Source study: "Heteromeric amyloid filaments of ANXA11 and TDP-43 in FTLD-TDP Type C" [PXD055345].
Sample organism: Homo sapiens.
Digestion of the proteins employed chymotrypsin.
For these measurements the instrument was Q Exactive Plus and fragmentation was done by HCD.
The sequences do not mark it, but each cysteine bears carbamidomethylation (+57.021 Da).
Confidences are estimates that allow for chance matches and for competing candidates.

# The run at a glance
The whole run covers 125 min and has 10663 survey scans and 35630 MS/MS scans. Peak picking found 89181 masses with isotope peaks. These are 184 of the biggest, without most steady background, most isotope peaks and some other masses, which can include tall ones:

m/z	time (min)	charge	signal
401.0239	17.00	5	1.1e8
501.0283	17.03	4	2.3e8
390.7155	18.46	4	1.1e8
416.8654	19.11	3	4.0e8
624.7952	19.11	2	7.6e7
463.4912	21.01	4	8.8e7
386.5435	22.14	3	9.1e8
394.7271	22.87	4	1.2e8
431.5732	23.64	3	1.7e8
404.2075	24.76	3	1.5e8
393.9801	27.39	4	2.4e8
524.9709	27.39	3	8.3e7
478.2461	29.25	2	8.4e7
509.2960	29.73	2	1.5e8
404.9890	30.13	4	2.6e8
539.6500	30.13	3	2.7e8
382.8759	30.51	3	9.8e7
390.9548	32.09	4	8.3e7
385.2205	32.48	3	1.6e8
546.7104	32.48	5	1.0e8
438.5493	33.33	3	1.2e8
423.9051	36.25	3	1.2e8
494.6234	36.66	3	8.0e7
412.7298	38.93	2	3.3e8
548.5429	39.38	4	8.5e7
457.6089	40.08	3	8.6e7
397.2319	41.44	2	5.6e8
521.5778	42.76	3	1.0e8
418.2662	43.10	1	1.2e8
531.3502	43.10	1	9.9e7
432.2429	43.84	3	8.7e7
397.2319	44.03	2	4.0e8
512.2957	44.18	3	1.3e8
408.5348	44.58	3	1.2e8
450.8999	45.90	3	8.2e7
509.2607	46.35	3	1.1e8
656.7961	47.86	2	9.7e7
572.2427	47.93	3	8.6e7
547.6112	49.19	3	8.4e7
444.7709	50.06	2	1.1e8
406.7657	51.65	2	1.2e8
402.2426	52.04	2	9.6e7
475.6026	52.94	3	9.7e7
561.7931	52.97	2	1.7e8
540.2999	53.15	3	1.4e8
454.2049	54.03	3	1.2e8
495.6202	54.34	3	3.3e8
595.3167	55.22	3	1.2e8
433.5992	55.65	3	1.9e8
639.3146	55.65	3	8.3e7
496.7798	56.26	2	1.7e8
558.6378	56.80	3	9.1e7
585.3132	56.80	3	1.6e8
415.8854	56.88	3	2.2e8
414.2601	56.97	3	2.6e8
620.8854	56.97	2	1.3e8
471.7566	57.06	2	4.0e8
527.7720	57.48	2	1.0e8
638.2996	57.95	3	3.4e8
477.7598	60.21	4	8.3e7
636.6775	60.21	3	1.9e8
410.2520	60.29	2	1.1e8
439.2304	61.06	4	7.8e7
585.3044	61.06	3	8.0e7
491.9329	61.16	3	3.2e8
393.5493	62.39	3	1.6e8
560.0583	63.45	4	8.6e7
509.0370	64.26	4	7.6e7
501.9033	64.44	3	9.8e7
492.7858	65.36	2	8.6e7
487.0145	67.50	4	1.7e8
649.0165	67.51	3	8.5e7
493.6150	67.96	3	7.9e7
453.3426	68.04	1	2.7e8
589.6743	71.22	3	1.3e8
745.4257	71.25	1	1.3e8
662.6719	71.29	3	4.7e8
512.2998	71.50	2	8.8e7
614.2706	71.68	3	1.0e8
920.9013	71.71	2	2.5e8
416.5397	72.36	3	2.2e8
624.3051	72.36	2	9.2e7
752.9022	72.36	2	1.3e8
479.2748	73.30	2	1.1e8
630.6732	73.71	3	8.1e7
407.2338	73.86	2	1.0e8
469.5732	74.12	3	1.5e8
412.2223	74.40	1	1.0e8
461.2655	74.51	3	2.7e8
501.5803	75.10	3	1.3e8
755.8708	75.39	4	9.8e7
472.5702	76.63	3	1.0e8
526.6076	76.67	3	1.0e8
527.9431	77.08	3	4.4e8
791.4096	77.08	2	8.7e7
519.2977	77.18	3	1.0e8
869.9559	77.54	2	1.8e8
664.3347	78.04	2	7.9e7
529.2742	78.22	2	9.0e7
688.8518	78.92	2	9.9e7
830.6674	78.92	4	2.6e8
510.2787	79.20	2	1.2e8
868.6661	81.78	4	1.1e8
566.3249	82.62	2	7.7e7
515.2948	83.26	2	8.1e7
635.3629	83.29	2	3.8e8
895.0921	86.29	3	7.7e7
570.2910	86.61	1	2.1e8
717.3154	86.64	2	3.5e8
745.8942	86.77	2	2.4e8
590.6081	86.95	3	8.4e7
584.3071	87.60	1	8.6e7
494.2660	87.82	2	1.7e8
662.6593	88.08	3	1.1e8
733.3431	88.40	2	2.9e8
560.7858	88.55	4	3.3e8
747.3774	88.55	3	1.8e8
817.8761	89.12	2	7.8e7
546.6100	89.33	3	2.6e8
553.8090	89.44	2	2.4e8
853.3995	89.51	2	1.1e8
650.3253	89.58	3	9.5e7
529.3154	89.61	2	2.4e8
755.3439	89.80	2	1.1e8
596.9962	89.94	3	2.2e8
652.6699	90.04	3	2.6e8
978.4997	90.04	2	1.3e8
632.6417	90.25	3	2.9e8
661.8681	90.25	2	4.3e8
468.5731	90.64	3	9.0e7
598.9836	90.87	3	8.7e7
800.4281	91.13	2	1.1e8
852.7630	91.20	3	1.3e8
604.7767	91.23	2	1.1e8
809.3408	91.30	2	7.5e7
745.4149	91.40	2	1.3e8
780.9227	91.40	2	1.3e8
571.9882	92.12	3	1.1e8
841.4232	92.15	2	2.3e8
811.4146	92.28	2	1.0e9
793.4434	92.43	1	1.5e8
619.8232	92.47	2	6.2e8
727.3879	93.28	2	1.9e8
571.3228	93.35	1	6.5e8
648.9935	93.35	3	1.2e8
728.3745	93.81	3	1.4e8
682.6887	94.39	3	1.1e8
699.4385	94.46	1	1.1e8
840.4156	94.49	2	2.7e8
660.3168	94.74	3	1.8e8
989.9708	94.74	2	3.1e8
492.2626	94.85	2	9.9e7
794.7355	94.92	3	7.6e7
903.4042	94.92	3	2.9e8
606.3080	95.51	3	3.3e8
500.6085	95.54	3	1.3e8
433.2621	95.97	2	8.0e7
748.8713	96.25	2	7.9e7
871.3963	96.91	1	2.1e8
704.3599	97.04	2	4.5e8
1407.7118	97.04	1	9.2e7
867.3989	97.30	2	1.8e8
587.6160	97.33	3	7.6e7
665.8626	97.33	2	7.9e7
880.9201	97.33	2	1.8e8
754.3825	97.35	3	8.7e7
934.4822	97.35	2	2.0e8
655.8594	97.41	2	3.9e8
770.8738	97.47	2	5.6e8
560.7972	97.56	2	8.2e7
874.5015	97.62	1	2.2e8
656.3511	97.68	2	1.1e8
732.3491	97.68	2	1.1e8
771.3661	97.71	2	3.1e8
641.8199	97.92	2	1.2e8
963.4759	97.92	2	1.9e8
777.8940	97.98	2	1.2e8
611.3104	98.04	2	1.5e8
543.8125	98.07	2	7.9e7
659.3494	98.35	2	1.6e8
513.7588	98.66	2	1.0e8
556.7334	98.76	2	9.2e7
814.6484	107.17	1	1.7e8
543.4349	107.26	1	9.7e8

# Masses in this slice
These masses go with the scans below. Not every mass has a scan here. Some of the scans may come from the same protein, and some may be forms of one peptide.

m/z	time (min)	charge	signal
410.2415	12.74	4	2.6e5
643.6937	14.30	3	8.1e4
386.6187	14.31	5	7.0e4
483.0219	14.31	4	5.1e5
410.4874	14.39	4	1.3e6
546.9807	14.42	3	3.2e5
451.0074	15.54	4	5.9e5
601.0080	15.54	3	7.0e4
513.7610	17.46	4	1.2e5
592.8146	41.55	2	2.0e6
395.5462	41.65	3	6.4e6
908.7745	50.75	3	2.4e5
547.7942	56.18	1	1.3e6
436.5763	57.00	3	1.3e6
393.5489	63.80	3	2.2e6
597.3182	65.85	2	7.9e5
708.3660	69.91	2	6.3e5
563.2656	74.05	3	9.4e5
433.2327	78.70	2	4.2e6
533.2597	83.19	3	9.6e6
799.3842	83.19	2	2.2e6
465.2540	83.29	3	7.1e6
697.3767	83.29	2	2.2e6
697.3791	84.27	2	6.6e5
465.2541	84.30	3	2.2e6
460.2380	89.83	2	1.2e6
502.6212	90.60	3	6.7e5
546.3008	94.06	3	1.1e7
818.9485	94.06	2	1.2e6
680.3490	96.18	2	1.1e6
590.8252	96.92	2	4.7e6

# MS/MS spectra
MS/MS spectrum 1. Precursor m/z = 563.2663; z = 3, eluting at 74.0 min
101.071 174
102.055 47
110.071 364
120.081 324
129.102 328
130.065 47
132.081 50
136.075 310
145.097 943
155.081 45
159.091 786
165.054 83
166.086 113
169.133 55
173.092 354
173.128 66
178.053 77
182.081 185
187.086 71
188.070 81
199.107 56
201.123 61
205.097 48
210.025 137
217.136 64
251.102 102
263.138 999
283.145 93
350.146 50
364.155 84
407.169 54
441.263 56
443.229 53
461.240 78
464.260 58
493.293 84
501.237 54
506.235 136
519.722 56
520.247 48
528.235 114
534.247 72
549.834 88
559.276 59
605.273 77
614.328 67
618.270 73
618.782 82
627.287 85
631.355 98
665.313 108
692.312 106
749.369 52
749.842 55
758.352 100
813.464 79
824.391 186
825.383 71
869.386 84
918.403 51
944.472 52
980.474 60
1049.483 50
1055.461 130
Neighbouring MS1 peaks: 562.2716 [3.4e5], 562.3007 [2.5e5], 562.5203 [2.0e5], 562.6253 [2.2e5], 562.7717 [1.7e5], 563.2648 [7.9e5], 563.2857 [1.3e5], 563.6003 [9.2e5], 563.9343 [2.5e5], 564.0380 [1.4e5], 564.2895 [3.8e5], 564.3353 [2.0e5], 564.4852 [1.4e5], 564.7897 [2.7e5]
Suggested sequence: TAWPDHGVPEHPTPF
How sure: high
Labelled peaks:
102.055  imm E
110.071  imm H
120.081  imm F
145.097  a2
155.081  b2-18
159.091  imm W
166.086  y1
173.092  b2
199.107  int. PT
263.138  y2
350.146  int. PDH
407.169  int. PDHG
443.229  y4-18
461.240  y4
506.235  int. PDHGV
559.276  y10^2
605.273  b11-18^2
665.313  y12^2
758.352  y13^2
824.391  y7
980.474  y9

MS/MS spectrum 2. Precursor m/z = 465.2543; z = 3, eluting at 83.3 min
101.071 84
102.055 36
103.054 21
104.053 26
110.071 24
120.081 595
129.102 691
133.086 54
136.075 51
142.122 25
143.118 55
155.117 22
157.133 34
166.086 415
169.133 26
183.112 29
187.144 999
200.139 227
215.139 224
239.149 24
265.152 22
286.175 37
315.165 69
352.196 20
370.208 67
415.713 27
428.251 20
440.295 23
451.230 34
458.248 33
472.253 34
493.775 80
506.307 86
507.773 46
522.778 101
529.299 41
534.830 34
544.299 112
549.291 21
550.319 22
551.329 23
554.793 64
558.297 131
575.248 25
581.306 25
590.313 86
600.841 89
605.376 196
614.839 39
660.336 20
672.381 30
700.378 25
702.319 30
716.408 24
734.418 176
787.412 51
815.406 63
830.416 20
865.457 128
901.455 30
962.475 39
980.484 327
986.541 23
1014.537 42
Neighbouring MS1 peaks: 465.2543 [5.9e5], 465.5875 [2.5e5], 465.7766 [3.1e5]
Suggested sequence: TLAKN[Deamidated]MEVRAIF
How sure: high
Labelled peaks:
102.055  imm E
104.053  imm M
120.081  imm F
166.086  y1
187.144  a2
200.139  int. AK
215.139  b2
265.152  b5^2
286.175  b3
315.165  int. AKN[Deamidated]
428.251  int. LAKN[Deamidated]
440.295  int. VRAI
506.307  y4
522.778  b9^2
529.299  b5
549.291  b10-18^2
554.793  y9^2
558.297  b10^2
581.306  y10-18^2
590.313  y10^2
605.376  y5
614.839  b11^2
660.336  b6
716.408  y6-18
734.418  y6
865.457  y7
962.475  y8-18
980.484  y8

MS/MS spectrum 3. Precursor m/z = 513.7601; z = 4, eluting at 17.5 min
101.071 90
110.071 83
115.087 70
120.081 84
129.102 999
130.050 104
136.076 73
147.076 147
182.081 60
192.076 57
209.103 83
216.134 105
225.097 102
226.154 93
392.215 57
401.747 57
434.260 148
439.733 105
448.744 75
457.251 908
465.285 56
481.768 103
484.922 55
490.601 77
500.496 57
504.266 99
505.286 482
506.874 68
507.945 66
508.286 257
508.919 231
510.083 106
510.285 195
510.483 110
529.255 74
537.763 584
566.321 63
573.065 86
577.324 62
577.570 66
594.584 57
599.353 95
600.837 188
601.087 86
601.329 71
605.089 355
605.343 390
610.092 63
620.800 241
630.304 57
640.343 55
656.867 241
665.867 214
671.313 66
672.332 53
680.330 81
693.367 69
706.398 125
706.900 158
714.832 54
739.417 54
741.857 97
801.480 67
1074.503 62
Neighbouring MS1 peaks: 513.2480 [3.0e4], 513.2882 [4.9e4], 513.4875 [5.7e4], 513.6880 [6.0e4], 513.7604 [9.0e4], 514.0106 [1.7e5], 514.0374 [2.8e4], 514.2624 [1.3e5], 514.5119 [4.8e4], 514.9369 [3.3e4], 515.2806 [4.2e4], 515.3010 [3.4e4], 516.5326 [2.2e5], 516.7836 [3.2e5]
Suggested sequence: KKEDRSDGSAPSTSTASSKL
How sure: low
Labelled peaks:
129.102  b2^2
434.260  y4
529.255  b10-17^2
537.763  b10^2
620.800  b12-18^2
640.343  b5-17
671.313  b13-18^2
680.330  b13^2
693.367  y7
714.832  b14-18^2
1074.503  b10

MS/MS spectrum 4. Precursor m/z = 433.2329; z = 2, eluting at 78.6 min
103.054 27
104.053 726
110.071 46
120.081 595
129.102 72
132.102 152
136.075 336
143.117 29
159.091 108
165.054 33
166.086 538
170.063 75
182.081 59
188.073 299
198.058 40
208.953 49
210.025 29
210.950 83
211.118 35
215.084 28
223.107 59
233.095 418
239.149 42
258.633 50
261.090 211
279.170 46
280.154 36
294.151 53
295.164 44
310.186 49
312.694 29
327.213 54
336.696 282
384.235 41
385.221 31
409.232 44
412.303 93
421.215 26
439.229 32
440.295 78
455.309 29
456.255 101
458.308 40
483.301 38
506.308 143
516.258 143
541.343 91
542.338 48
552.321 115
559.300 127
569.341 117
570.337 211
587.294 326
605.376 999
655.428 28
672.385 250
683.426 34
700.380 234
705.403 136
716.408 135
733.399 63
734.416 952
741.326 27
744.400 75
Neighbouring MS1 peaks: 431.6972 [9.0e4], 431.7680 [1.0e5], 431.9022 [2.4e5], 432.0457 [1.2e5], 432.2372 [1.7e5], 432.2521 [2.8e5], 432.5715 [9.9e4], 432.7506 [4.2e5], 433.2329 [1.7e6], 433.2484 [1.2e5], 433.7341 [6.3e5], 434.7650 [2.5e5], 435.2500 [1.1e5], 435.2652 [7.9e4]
Against scan 2, this peptide measures about 528.29 Da lighter. Recurring here: scan 2's y1, y4, y5 and y6. Moved by the same mass, divided by the ion's charge: scan 2's b9^2 to 258.633 (b4^2 here), b10^2 to 294.151 (b5^2 here).
Suggested sequence: MEVRAIF
How sure: high
Labelled peaks:
104.053  imm M
120.081  imm F
166.086  y1
233.095  a2
258.633  b4^2
261.090  b2
279.170  y2
294.151  b5^2
327.213  int. VRA
385.221  int. EVR
440.295  int. VRAI
456.255  int. EVRA
506.308  y4
516.258  b4
559.300  a5
587.294  b5
605.376  y5
672.385  a6
700.380  b6
716.408  y6-18
734.416  y6

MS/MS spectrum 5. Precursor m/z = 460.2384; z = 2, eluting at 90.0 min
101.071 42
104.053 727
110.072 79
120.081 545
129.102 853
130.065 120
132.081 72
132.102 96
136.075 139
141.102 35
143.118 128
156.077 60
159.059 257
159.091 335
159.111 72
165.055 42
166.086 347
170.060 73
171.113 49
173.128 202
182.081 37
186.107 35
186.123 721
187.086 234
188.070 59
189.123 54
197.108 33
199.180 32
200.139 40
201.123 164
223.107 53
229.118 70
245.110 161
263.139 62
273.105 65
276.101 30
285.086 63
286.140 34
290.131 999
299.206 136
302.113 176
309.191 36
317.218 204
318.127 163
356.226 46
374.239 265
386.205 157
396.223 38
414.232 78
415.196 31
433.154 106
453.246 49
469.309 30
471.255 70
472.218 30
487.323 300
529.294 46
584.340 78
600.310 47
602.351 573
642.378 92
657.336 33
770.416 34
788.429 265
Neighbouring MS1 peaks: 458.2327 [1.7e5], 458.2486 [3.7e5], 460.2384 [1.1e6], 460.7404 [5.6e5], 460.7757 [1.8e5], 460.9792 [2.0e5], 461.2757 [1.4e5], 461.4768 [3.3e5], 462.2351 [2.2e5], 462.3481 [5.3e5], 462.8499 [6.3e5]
Suggested sequence: MWDLGKGL
How sure: high
Labelled peaks:
104.053  imm M
132.102  y1
159.091  imm W
171.113  y2-18
186.123  int. GK
189.123  y2
201.123  int. DL-28
229.118  int. DL
286.140  int. DLG
290.131  a2
299.206  y3-18
302.113  int. WD
317.218  y3
318.127  b2
356.226  y4-18
374.239  y4
386.205  y7-17^2
414.232  int. DLGK
415.196  int. WDL
433.154  b3
472.218  int. WDLG
487.323  y5
584.340  y6-18
602.351  y6
770.416  y7-18
788.429  y7

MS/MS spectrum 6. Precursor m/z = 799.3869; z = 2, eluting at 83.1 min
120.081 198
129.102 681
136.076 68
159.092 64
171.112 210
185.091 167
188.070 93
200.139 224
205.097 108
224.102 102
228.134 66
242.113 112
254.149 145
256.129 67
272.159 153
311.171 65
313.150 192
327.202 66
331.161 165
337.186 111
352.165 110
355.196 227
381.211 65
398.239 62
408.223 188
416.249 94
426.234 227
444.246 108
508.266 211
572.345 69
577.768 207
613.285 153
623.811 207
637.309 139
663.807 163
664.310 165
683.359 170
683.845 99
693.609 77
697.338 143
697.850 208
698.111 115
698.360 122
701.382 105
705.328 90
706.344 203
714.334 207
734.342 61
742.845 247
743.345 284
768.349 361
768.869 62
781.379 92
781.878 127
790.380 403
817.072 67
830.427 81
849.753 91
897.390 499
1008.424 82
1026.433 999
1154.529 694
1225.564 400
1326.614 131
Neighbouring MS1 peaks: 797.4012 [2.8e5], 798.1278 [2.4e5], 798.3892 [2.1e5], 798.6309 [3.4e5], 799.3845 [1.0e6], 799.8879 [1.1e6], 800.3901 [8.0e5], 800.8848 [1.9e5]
Suggested sequence: LGTTAKEEMERFW
How sure: high
Labelled peaks:
120.081  imm F
159.092  imm W
171.112  b2
200.139  int. AK
205.097  y1
254.149  b3-18
272.159  b3
331.161  int. GTTA
352.165  y2
355.196  b4-18
416.249  a5
426.234  b5-18
444.246  b5
508.266  y3
572.345  b6
577.768  y8^2
613.285  y9^2
623.811  b11^2
637.309  y4
663.807  y10^2
664.310  y10^2 13C
697.338  b12^2
701.382  b7
705.328  y11-18^2
714.334  y11^2
742.845  y12^2
743.345  y12^2 13C
768.349  y5
790.380  precursor-18^2
830.427  b8
897.390  y6
1008.424  y7-18
1026.433  y7
1154.529  y8
1225.564  y9
1326.614  y10

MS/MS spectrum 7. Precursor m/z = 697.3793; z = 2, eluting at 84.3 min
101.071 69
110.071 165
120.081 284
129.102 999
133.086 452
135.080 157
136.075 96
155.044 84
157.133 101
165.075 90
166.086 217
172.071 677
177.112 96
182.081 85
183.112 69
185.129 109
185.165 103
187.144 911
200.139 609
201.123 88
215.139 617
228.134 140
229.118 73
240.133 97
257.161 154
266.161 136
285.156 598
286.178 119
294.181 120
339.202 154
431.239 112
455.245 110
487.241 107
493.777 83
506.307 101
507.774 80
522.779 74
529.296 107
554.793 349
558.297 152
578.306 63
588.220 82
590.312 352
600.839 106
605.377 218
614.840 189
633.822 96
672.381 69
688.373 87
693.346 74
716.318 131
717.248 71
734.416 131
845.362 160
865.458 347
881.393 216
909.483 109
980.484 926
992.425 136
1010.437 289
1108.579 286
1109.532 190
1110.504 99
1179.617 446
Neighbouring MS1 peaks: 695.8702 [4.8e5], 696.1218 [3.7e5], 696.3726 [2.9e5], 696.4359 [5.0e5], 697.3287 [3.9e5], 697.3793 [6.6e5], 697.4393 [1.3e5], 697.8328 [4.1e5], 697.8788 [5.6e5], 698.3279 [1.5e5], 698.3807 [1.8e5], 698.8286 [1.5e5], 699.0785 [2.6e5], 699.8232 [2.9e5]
The same neutral mass as scan 2, at another charge. The peaks in common include scan 2's y1, y4, y5, y6, y7, y8, y9^2 and y10^2.
Suggested sequence: TLAKN[Deamidated]MEVRAIF
How sure: high
Labelled peaks:
120.081  imm F
157.133  int. LA-28
166.086  y1
185.129  int. LA
187.144  a2
200.139  int. AK
201.123  int. EV-28
215.139  b2
229.118  int. EV
286.178  b3
506.307  y4
522.779  b9^2
529.296  b5
554.793  y9^2
558.297  b10^2
590.312  y10^2
605.377  y5
614.840  b11^2
688.373  precursor-18^2
734.416  y6
865.458  y7
980.484  y8
1108.579  y9
1179.617  y10

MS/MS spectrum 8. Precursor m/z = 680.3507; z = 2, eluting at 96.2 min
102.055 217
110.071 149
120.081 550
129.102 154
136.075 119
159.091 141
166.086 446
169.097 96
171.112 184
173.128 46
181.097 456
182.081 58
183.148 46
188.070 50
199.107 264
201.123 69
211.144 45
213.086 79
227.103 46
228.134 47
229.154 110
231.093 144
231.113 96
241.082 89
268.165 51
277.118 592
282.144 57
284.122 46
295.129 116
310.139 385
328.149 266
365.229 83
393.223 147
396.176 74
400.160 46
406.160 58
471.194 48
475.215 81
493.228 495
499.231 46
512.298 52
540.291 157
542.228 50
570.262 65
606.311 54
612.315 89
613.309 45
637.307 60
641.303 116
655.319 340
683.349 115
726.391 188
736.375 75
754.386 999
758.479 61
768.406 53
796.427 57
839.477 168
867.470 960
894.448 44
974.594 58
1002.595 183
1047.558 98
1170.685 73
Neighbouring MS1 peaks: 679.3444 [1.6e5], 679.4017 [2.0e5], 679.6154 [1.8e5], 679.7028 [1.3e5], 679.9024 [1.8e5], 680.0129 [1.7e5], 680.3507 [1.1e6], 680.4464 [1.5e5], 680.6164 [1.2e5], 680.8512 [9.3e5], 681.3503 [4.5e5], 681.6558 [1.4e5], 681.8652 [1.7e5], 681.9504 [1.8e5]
Suggested sequence: IAAHFDVLPTEF
How sure: high
Labelled peaks:
102.055  imm E
110.071  imm H
120.081  imm F
166.086  y1
171.112  int. PT-28
181.097  int. PT-18
183.148  int. LP-28
199.107  int. PT
211.144  int. LP
277.118  y2-18
295.129  y2
310.139  int. PTE-18
328.149  int. PTE
365.229  a4
393.223  b4
396.176  y3
400.160  int. HFD
471.194  int. AHFD
475.215  y4-18
493.228  y4
499.231  int. HFDV
512.298  a5
540.291  b5
606.311  y5
637.307  b6-18
655.319  b6
726.391  a7
736.375  b7-18
754.386  b7
839.477  a8
867.470  b8
1047.558  b10-18

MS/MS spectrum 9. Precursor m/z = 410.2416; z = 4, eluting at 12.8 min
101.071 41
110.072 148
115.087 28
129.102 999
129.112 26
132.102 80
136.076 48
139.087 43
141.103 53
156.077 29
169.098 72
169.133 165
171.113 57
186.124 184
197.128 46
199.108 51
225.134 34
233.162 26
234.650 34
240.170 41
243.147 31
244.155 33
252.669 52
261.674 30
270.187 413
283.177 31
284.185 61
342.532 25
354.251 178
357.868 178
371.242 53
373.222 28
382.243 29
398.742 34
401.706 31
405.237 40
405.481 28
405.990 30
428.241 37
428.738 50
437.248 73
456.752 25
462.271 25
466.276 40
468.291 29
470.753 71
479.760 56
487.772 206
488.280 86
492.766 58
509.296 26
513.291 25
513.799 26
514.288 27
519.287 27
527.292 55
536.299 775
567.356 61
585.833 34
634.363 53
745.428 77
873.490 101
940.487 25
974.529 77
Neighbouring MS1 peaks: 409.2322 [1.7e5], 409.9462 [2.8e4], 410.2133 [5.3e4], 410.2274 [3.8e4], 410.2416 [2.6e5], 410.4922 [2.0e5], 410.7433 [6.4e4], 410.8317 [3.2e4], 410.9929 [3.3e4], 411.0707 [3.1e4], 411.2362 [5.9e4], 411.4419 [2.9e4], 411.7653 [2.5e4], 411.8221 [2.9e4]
Suggested sequence: GKGKPVPTQGSRKGGAL
How sure: high
Labelled peaks:
101.071  imm Q
129.112  imm R
132.102  y1
169.098  b2-17
169.133  int. PV-28
171.113  int. PT-28
186.124  b2
197.128  int. PV
199.108  int. PT
225.134  b3-18
234.650  b5^2
243.147  b3
283.177  int. GKP
284.185  b6^2
357.868  y11^3
371.242  b4
373.222  y8^2
382.243  int. GKPV
405.990  precursor-17^4
428.241  y9-18^2
428.738  y9-17^2
437.248  y9^2
468.291  b5
487.772  y10^2
519.287  b11^2
527.292  y11-18^2
536.299  y11^2
567.356  b6
585.833  y12^2
634.363  y13^2
745.428  y8
873.490  y9
974.529  y10

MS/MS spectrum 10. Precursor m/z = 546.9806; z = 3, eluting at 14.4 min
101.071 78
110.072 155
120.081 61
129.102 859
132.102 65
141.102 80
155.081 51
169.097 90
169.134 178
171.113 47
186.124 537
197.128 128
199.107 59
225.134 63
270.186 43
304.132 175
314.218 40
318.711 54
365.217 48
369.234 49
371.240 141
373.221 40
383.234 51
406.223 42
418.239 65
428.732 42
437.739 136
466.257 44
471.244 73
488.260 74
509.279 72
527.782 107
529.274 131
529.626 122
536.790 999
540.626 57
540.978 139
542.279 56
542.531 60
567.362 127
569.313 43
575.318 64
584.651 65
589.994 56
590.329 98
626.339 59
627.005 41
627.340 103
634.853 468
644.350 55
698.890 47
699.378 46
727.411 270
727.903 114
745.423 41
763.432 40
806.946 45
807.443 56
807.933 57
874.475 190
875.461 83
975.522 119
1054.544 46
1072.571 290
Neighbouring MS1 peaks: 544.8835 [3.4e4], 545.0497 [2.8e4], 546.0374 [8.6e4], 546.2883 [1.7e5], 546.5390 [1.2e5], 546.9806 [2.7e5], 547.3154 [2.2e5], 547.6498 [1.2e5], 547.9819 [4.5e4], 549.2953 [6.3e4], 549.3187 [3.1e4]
Against scan 9, this peptide measures about 0.98 Da heavier. Shared peaks include that scan's b2, b4, b6, y1, y8 and y8^2. Moved by the same mass, divided by the ion's charge: that scan's y9 to 874.475, y9^2 to 437.739, y10 to 975.522, y10^2 to 488.260, y11^2 to 536.790.
Suggested sequence: GKGKPVPTQ[Deamidated]GSRKGGAL
How sure: high
Labelled peaks:
132.102  y1
169.097  b2-17
169.134  int. PV-28
171.113  int. PT-28
186.124  b2
197.128  int. PV
199.107  int. PT
225.134  b3-18
314.218  int. KGK
371.240  b4
373.221  y8^2
383.234  b8^2
428.732  y9-18^2
437.739  y9^2
488.260  y10^2
527.782  y11-18^2
536.790  y11^2
540.978  precursor-18^3
567.362  b6
626.339  y13-17^2
634.853  y13^2
698.890  y14^2
727.411  y15^2
745.423  y8
874.475  y9
975.522  y10
1072.571  y11

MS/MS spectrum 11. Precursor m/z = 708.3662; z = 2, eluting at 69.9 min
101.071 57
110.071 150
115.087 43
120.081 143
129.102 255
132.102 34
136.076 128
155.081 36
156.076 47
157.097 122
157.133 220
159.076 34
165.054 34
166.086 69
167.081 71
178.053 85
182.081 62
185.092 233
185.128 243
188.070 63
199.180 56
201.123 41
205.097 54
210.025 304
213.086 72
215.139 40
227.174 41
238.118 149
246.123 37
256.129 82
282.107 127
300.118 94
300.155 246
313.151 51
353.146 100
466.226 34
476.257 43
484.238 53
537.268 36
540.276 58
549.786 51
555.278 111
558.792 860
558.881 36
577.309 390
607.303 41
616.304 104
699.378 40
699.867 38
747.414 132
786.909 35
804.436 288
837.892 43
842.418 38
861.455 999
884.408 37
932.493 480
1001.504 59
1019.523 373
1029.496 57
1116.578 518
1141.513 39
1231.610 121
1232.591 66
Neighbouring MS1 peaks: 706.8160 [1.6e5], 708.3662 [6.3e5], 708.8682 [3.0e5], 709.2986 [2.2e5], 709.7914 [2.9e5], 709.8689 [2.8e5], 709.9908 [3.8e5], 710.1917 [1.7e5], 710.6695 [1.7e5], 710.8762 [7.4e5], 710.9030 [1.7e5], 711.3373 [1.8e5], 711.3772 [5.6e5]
Suggested sequence: LADPSAGGGLPRGTF
How sure: high
Labelled peaks:
120.081  imm F
157.097  int. PS-28
157.133  a2
159.076  int. SA
166.086  y1
167.081  int. PS-18
185.092  int. PS
185.128  b2
213.086  int. DP
238.118  int. PSA-18
256.129  int. PSA
282.107  int. DPS-18
300.118  int. DPS
300.155  b3
313.151  int. PSAG
466.226  b5-18
484.238  b5
537.268  b6-18
549.786  y12-18^2
555.278  b6
558.792  y12^2
577.309  y5
607.303  y13-18^2
616.304  y13^2
747.414  y7
804.436  y8
861.455  y9
932.493  y10
1019.523  y11
1116.578  y12
1231.610  y13

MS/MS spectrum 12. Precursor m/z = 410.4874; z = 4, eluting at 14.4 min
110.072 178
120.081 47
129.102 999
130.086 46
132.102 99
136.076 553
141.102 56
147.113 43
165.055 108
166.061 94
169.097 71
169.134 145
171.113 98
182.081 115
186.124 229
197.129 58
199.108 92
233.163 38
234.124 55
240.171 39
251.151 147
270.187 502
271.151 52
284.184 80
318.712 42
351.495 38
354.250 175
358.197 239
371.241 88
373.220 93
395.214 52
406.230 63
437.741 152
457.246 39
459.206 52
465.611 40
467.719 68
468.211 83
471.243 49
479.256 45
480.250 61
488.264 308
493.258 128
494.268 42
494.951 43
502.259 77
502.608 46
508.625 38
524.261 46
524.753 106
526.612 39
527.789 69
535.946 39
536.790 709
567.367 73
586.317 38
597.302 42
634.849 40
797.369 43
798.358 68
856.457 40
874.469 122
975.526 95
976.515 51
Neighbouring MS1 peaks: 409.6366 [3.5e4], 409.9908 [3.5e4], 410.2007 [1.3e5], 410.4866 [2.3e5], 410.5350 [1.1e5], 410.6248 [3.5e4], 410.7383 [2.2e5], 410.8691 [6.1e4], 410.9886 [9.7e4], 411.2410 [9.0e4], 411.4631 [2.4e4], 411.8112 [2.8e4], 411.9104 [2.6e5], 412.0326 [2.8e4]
The same neutral mass as scan 10, at another charge and at about the same time. The peaks in common include that scan's y1, y8^2, y9, y9^2, y10, y10^2, y11^2 and y13^2.
Suggested sequence: GKGKPVPTQ[Deamidated]GSRKGGAL
How sure: high
Labelled peaks:
132.102  y1
169.097  b2-17
186.124  b2
284.184  b6^2
358.197  y11^3
371.241  b4
373.220  y8^2
406.230  precursor-17^4
437.741  y9^2
479.256  y10-18^2
488.264  y10^2
527.789  y11-18^2
536.790  y11^2
567.367  b6
634.849  y13^2
856.457  y9-18
874.469  y9
975.526  y10

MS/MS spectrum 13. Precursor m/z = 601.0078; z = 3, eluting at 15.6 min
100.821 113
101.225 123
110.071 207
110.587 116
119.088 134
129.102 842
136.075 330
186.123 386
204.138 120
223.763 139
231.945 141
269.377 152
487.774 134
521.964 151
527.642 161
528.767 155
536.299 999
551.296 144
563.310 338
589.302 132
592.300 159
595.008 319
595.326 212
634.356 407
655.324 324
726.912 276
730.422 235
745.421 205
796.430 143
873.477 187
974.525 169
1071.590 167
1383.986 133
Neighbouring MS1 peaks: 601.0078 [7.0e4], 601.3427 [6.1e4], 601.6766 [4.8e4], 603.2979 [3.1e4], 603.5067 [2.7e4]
Against scan 9, this peptide measures about 163.06 Da heavier. Recurring here: scan 9's y8, y9, y10, y10^2, y11^2 and y13^2. Moved by the same mass: scan 9's b6 to 730.422 (b7 here).
Suggested sequence: YGKGKPVPTQGSRKGGAL
How sure: fairly high
Labelled peaks:
136.075  imm Y
186.123  int. GK
487.774  y10^2
527.642  y16^3
536.299  y11^2
592.300  b12-17^2
595.008  precursor-18^3
595.326  precursor-17^3
634.356  y13^2
726.912  y15^2
730.422  b7
745.421  y8
873.477  y9
974.525  y10
1071.590  y11

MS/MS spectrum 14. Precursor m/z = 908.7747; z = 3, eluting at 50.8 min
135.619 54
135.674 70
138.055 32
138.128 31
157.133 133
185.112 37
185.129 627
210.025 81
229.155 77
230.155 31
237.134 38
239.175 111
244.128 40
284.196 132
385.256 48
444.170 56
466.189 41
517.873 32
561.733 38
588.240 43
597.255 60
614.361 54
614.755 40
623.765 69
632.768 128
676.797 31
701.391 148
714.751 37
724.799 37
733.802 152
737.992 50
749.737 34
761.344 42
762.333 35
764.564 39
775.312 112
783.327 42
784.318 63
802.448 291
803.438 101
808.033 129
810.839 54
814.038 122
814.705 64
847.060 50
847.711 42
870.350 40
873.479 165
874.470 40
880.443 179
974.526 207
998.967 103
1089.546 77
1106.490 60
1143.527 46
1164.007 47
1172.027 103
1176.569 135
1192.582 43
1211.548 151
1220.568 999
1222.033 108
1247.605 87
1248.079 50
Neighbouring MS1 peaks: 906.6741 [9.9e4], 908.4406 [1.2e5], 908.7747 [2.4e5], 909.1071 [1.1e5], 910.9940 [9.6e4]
Suggested sequence: LAVPGSSDSRSSSSSAASDTATSTQRPL with an M+1 precursor
How sure: high
Labelled peaks:
157.133  a2
185.129  b2
229.155  y2
284.196  b3
385.256  y3
444.170  int. PGSSD
614.361  y5
701.391  y6
802.448  y7
814.038  y25^3
847.060  y26^3
873.479  y8
974.526  y9
998.967  y20^2
1089.546  y10
1143.527  y23^2
1172.027  y24^2
1176.569  y11
1211.548  y25-18^2
1220.568  y25^2
1247.605  y12
1248.079  b26^2

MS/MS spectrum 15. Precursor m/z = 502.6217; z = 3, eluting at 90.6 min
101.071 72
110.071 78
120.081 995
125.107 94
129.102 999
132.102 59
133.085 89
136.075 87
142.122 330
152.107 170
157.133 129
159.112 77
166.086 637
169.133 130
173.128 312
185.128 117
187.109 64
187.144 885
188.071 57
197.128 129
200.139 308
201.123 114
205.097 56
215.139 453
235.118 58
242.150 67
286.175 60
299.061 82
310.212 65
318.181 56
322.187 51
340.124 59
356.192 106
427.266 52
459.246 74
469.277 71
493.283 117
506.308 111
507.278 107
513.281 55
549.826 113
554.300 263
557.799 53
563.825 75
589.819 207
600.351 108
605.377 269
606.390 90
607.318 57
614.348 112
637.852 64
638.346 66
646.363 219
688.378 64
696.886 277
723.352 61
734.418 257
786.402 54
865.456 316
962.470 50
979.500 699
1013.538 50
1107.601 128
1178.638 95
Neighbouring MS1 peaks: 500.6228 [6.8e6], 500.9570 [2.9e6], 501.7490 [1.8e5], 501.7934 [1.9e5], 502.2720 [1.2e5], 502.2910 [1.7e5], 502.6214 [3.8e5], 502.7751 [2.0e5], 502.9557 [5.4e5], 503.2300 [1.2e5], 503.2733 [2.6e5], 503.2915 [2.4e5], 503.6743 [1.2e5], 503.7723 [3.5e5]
Compared with scan 4, this peptide measures about 640.39 Da heavier. Shared peaks include scan 4's y1, y4, y5 and y6. Moved by the same mass, divided by the ion's charge: scan 4's b5^2 to 614.348 (b11^2 here).
Suggested sequence: LTLAKNMEVRAIF
How sure: high
Labelled peaks:
120.081  imm F
157.133  int. LA-28
166.086  y1
185.128  int. LA
187.144  a2
197.128  b2-18
200.139  int. AK
215.139  b2
286.175  int. TLA
310.212  b3-18
427.266  int. LAKN
506.308  y4
554.300  y9^2
589.819  y10^2
605.377  y5
614.348  b11^2
637.852  y11-17^2
646.363  y11^2
688.378  y12-17^2
696.886  y12^2
734.418  y6
865.456  y7
962.470  y8-17
979.500  y8
1107.601  y9
1178.638  y10

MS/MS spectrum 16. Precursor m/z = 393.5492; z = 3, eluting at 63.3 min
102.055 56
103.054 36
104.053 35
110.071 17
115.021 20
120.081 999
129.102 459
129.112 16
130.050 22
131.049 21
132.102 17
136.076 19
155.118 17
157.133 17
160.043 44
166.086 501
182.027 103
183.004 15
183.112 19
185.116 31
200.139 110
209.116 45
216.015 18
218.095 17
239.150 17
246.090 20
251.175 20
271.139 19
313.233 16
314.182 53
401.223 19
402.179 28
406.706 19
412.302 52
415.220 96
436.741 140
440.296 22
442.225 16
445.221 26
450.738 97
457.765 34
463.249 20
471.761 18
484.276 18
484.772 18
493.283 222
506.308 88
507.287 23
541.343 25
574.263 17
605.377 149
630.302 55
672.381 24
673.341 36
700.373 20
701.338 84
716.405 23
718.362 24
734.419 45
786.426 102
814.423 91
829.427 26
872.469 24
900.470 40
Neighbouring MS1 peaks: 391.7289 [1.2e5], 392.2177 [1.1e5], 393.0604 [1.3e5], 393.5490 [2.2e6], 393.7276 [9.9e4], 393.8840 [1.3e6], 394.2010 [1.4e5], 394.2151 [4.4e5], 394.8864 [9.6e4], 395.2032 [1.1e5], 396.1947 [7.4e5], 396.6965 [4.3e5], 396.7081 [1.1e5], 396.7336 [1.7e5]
Relative to scan 4, this peptide measures about 313.17 Da heavier. Shared peaks include that scan's y1, y4, y5 and y6. Shifted by that mass, divided by the ion's charge: scan 4's b2 to 574.263 (b5 here), b4 to 829.427 (b7 here), b4^2 to 415.220 (b7^2 here), b5 to 900.470 (b8 here), b5^2 to 450.738 (b8^2 here).
Suggested sequence: AKNMEVRAIF
How sure: high
Labelled peaks:
102.055  imm E
104.053  imm M
120.081  imm F
129.112  imm R
166.086  y1
183.112  b2-17
200.139  b2
218.095  int. NM-28
246.090  int. NM
314.182  b3
406.706  b7-17^2
415.220  b7^2
440.296  int. VRAI
442.225  b8-17^2
445.221  b4
450.738  b8^2
506.308  y4
574.263  b5
605.377  y5
716.405  y6-18
734.419  y6
829.427  b7
900.470  b8

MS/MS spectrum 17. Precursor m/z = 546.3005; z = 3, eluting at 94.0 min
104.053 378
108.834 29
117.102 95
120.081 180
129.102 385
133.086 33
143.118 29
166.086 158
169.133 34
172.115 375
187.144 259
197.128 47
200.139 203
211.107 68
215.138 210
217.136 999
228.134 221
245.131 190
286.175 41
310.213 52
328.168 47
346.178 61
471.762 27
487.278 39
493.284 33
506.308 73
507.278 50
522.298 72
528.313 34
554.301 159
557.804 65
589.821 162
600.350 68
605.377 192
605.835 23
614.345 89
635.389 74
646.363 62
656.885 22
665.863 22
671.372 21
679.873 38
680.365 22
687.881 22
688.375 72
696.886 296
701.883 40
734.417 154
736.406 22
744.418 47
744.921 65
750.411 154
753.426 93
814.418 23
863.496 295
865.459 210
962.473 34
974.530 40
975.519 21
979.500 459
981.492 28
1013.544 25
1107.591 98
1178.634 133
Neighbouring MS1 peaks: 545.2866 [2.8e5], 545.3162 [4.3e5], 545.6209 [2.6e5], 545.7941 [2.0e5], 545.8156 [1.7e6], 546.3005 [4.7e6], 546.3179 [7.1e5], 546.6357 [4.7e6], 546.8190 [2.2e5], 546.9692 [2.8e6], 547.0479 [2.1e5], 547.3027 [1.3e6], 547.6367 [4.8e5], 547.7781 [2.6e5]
Against scan 15, the neutral mass is about 131.04 Da heavier. The peaks in common include that scan's y7, y8, y9, y9^2, y10, y10^2, y11^2 and y12^2. Shifted by that mass, divided by the ion's charge: scan 15's b2 to 346.178 (b3 here), b11^2 to 679.873 (b12^2 here).
Suggested sequence: MLTLAKNMEVRAIF
How sure: high
Labelled peaks:
104.053  imm M
120.081  imm F
166.086  y1
187.144  int. LT-28
197.128  int. LT-18
200.139  int. AK
215.138  int. LT
217.136  a2
245.131  b2
286.175  int. TLA
328.168  b3-18
346.178  b3
506.308  y4
554.301  y9^2
589.821  y10^2
605.377  y5
646.363  y11^2
679.873  b12^2
687.881  y12-18^2
688.375  y12-17^2
696.886  y12^2
734.417  y6
736.406  b13^2
744.418  y13-18^2
744.921  y13-17^2
753.426  y13^2
865.459  y7
962.473  y8-17
979.500  y8
1107.591  y9
1178.634  y10

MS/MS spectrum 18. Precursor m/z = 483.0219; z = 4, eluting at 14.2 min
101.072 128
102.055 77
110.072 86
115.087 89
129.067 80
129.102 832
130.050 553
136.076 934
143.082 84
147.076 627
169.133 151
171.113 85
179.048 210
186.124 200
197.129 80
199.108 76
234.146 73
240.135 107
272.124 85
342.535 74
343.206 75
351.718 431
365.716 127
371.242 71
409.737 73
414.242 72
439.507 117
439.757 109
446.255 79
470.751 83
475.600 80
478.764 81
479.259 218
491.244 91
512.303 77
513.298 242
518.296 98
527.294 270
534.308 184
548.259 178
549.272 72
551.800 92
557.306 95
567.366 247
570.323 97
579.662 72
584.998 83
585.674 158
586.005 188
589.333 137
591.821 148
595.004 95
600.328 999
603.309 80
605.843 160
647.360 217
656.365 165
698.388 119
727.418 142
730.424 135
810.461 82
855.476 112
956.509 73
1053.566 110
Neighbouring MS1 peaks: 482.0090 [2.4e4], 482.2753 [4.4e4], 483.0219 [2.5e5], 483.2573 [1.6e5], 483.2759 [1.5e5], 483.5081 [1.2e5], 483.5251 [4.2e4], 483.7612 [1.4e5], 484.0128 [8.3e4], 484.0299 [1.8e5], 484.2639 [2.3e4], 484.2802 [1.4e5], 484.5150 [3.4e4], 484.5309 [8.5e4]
Compared with scan 13, this peptide measures about 128.06 Da heavier. Shared peaks include scan 13's b7. Moved by the same mass, divided by the ion's charge: that scan's y10^2 to 551.800 (y11^2 here), y11^2 to 600.328 (y12^2 here), y13^2 to 698.388 (y14^2 here).
Suggested sequence: YGKGKPVPTQGSRKGGALQ
How sure: fairly high
Labelled peaks:
101.072  imm Q
129.067  y1-18
130.050  y1-17
136.076  imm Y
147.076  y1
169.133  int. PV-28
171.113  int. PT-28
186.124  int. GK
197.129  int. PV
199.108  int. PT
365.716  b7^2
371.242  int. GKGK
414.242  b8^2
478.764  precursor-17^4
534.308  b5
551.800  y11^2
557.306  b11^2
589.333  y18^3
591.821  b12-18^2
595.004  b18^3
600.328  y12^2
698.388  y14^2
730.424  b7
855.476  y9-18

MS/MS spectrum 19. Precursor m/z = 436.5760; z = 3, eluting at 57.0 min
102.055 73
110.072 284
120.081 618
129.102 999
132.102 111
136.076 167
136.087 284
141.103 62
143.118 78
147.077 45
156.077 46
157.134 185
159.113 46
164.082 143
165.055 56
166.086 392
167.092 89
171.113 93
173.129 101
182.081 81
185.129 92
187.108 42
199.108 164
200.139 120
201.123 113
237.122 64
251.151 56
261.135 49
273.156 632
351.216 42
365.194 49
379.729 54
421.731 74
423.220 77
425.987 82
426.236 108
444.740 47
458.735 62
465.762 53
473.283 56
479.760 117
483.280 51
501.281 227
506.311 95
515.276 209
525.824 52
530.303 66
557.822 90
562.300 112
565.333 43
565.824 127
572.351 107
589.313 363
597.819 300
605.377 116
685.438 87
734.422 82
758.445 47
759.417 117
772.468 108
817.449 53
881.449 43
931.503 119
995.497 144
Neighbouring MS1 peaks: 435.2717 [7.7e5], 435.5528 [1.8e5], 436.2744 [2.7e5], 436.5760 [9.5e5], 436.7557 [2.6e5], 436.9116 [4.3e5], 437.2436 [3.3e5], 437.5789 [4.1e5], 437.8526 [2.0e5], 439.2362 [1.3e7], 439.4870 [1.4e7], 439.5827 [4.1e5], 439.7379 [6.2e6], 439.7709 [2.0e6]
Compared with scan 16, this peptide measures about 129.08 Da heavier. The peaks in common include that scan's y1, y4, y5 and y6. Shifted by that mass, divided by the ion's charge: that scan's b7^2 to 479.760 (b8^2 here), b8^2 to 515.276 (b9^2 here).
Suggested sequence: LAKNM[Oxidation]EVRAIF
How sure: high
Labelled peaks:
102.055  imm E
120.081  imm F
157.134  a2
166.086  y1
185.129  b2
479.760  b8^2
506.311  y4
515.276  b9^2
530.303  y9-64^2
562.300  y9^2
565.824  y10-64^2
597.819  y10^2
605.377  y5
734.422  y6
881.449  y7
931.503  y8-64
995.497  y8

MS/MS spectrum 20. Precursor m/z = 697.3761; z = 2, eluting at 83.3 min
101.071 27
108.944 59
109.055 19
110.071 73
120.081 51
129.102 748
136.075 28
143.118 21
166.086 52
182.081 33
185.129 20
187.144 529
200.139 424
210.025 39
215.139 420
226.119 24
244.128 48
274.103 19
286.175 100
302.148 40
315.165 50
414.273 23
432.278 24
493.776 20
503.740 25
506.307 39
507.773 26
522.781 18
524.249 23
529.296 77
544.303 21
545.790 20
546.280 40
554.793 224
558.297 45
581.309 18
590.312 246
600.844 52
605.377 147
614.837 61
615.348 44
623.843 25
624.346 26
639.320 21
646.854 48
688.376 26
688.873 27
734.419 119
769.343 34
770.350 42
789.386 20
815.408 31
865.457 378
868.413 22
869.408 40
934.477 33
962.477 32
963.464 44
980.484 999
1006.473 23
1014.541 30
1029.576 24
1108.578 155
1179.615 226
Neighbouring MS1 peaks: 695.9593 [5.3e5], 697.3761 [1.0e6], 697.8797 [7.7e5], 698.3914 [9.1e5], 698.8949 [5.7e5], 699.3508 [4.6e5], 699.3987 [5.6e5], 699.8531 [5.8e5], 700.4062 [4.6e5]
The same neutral mass as scan 2, in a different charge state and at about the same time. Shared peaks include scan 2's y1, y4, y5, y6, y7, y8, y9^2 and y10^2.
Suggested sequence: TLAKN[Deamidated]MEVRAIF
How sure: high
Labelled peaks:
120.081  imm F
166.086  y1
185.129  int. LA
187.144  a2
200.139  int. AK
215.139  b2
244.128  int. KN[Deamidated]
286.175  b3
315.165  int. AKN[Deamidated]
414.273  b4
506.307  y4
522.781  b9^2
529.296  b5
545.790  y9-18^2
546.280  y9-17^2
554.793  y9^2
558.297  b10^2
581.309  y10-18^2
590.312  y10^2
605.377  y5
614.837  b11^2
646.854  y11^2
688.376  precursor-18^2
688.873  precursor-18^2 13C
734.419  y6
789.386  b7
865.457  y7
962.477  y8-18
963.464  y8-17
980.484  y8
1108.578  y9
1179.615  y10

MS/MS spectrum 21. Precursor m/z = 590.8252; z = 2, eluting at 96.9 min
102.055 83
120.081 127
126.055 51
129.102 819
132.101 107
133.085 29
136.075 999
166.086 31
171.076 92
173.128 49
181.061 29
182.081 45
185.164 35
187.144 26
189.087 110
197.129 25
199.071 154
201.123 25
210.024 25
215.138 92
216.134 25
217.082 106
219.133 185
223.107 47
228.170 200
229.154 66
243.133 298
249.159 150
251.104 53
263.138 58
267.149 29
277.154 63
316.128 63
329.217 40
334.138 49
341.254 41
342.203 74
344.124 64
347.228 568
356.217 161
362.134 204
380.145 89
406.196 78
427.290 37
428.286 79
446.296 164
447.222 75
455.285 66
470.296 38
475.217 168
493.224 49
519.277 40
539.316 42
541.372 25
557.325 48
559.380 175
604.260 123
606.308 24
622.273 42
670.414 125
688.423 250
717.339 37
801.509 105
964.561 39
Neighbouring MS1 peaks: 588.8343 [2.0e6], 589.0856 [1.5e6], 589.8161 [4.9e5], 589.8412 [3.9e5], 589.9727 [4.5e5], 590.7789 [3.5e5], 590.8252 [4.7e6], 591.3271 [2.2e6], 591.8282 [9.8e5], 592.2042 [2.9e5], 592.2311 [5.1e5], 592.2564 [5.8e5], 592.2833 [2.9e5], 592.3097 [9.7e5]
Suggested sequence: ESYLELVKSL
How sure: high
Labelled peaks:
102.055  a1
132.101  y1
136.075  imm Y
189.087  a2
199.071  b2-18
201.123  y2-18
215.138  int. LE-28
216.134  int. KS
217.082  b2
219.133  y2
223.107  int. SY-28
228.170  int. VK
243.133  int. LE
249.159  int. YL-28
251.104  int. SY
277.154  int. YL
329.217  y3-18
341.254  int. LVK
342.203  int. ELV
347.228  y3
356.217  int. LEL
362.134  b3-18
380.145  b3
406.196  int. YLE
428.286  y4-18
446.296  y4
455.285  int. LELV
470.296  int. ELVK
475.217  b4-18
493.224  b4
519.277  int. YLEL
541.372  y5-18
559.380  y5
604.260  b5-18
622.273  b5
670.414  y6-18
688.423  y6
717.339  b6-18
801.509  y7
964.561  y8

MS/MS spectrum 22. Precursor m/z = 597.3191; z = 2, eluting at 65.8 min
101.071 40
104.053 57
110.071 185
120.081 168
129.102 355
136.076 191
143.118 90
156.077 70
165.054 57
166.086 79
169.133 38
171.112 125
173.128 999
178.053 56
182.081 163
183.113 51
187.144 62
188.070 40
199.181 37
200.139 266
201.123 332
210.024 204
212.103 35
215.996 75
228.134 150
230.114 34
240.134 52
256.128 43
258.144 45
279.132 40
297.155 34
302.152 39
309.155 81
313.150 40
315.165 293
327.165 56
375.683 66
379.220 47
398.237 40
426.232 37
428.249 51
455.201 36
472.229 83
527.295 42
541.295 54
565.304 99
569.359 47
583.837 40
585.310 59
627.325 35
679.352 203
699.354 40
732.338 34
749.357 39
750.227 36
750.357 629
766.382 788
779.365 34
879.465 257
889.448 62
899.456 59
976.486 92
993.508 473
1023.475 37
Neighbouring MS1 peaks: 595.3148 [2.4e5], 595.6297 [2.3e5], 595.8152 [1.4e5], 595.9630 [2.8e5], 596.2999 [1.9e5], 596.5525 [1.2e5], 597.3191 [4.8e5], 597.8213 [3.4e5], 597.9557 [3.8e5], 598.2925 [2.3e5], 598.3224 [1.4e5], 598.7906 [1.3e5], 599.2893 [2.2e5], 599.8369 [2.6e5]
Suggested sequence: SLNLSNNRLY
How sure: high
Labelled peaks:
136.076  imm Y
173.128  a2
182.081  y1
183.113  b2-18
200.139  int. LN-28
201.123  b2
228.134  int. LN
297.155  b3-18
315.165  b3
428.249  b4
565.304  y4
679.352  y5
749.357  y6-17
766.382  y6
879.465  y7
976.486  y8-17
993.508  y8

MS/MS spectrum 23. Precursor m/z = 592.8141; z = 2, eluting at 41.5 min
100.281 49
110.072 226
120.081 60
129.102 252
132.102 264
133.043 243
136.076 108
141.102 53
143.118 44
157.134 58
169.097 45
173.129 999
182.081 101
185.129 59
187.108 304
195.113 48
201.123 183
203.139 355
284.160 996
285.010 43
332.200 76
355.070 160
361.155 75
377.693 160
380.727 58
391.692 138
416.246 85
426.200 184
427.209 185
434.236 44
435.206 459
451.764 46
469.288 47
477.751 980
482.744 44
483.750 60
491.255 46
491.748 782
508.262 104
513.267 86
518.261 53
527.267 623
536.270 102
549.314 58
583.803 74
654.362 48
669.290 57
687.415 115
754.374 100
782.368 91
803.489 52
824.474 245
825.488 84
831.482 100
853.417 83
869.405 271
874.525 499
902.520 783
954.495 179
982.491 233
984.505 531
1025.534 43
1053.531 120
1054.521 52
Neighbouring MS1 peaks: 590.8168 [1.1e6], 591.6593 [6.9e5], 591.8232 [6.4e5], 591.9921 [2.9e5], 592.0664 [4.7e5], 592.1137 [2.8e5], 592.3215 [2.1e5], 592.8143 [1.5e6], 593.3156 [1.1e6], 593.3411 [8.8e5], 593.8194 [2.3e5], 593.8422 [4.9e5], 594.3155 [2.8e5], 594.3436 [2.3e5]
Suggested sequence: SICHRGTGIAL
How sure: high
Labelled peaks:
110.072  imm H
132.102  y1
133.043  imm C(cam)
173.129  a2
185.129  y2-18
201.123  b2
203.139  y2
361.155  b3
426.200  b8-18^2
435.206  b8^2
482.744  b9-18^2
483.750  y9-18^2
491.748  b9^2
518.261  b10-18^2
527.267  b10^2
583.803  precursor-18^2
687.415  y7
824.474  y8
869.405  b8
954.495  a9
982.491  b9
984.505  y9
1025.534  a10
1053.531  b10

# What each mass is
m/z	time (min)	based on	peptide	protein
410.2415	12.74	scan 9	GKGKPVPTQGSRKGGAL	CNP
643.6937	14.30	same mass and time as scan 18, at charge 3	YGKGKPVPTQGSRKGGALQ	CNP
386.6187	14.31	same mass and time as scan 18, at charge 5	YGKGKPVPTQGSRKGGALQ	CNP
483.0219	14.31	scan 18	YGKGKPVPTQGSRKGGALQ	CNP
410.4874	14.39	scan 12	GKGKPVPTQ[Deamidated]GSRKGGAL	CNP
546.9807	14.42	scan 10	GKGKPVPTQ[Deamidated]GSRKGGAL	CNP
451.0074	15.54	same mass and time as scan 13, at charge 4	YGKGKPVPTQGSRKGGAL	CNP
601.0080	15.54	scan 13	YGKGKPVPTQGSRKGGAL	CNP
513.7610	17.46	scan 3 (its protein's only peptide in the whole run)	KKEDRSDGSAPSTSTASSKL (uncertain)	RBM15, if the peptide is right (rests on one peptide)
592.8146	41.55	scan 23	SICHRGTGIAL	SDHC
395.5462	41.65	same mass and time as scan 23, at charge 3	SICHRGTGIAL	SDHC
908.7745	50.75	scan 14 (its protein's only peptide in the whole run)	LAVPGSSDSRSSSSSAASDTATSTQRPL with an M+1 precursor	RBM15 (rests on one peptide)
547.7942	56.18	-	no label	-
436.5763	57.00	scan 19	LAKNM[Oxidation]EVRAIF	CNP
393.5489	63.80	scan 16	AKNMEVRAIF	CNP
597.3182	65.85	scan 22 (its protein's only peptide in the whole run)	SLNLSNNRLY	NXF1 (rests on one peptide)
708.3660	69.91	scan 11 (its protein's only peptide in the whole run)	LADPSAGGGLPRGTF	HECTD4 (rests on one peptide)
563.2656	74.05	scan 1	TAWPDHGVPEHPTPF	PTPRD
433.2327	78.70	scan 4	MEVRAIF	CNP
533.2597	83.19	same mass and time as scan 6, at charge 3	LGTTAKEEMERFW	SDHC
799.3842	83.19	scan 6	LGTTAKEEMERFW	SDHC
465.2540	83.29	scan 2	TLAKN[Deamidated]MEVRAIF	CNP
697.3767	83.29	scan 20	TLAKN[Deamidated]MEVRAIF	CNP
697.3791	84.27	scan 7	TLAKN[Deamidated]MEVRAIF	CNP
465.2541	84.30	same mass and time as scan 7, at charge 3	TLAKN[Deamidated]MEVRAIF	CNP
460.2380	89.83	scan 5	MWDLGKGL	SDHC
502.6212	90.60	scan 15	LTLAKNMEVRAIF	CNP
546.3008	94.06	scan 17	MLTLAKNMEVRAIF	CNP
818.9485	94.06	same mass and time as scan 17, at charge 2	MLTLAKNMEVRAIF	CNP
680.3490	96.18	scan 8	IAAHFDVLPTEF	PTPRD
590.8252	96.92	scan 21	ESYLELVKSL	SDHC

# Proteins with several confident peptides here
- Scans 1 and 8: 2 peptides of Receptor-type tyrosine-protein phosphatase delta (PTPRD, P23468). These scans cover residues 1192-1203 and 1517-1531 of its 1912 residues.
- Scans 2, 4, 7, 9, 10, 12, 13, 15, 16, 17, 18, 19 and 20: 9 peptides of 2',3'-cyclic-nucleotide 3'-phosphodiesterase (CNP, P09543). These scans cover residues 381-394 and 398-416 of its 421 residues.
- Scans 5, 6, 21 and 23: 4 peptides of Succinate dehydrogenase cytochrome b560 subunit, mitochondrial (SDHC, Q99643). These scans cover residues 30-42, 68-78, 97-106 and 136-143 of its 169 residues.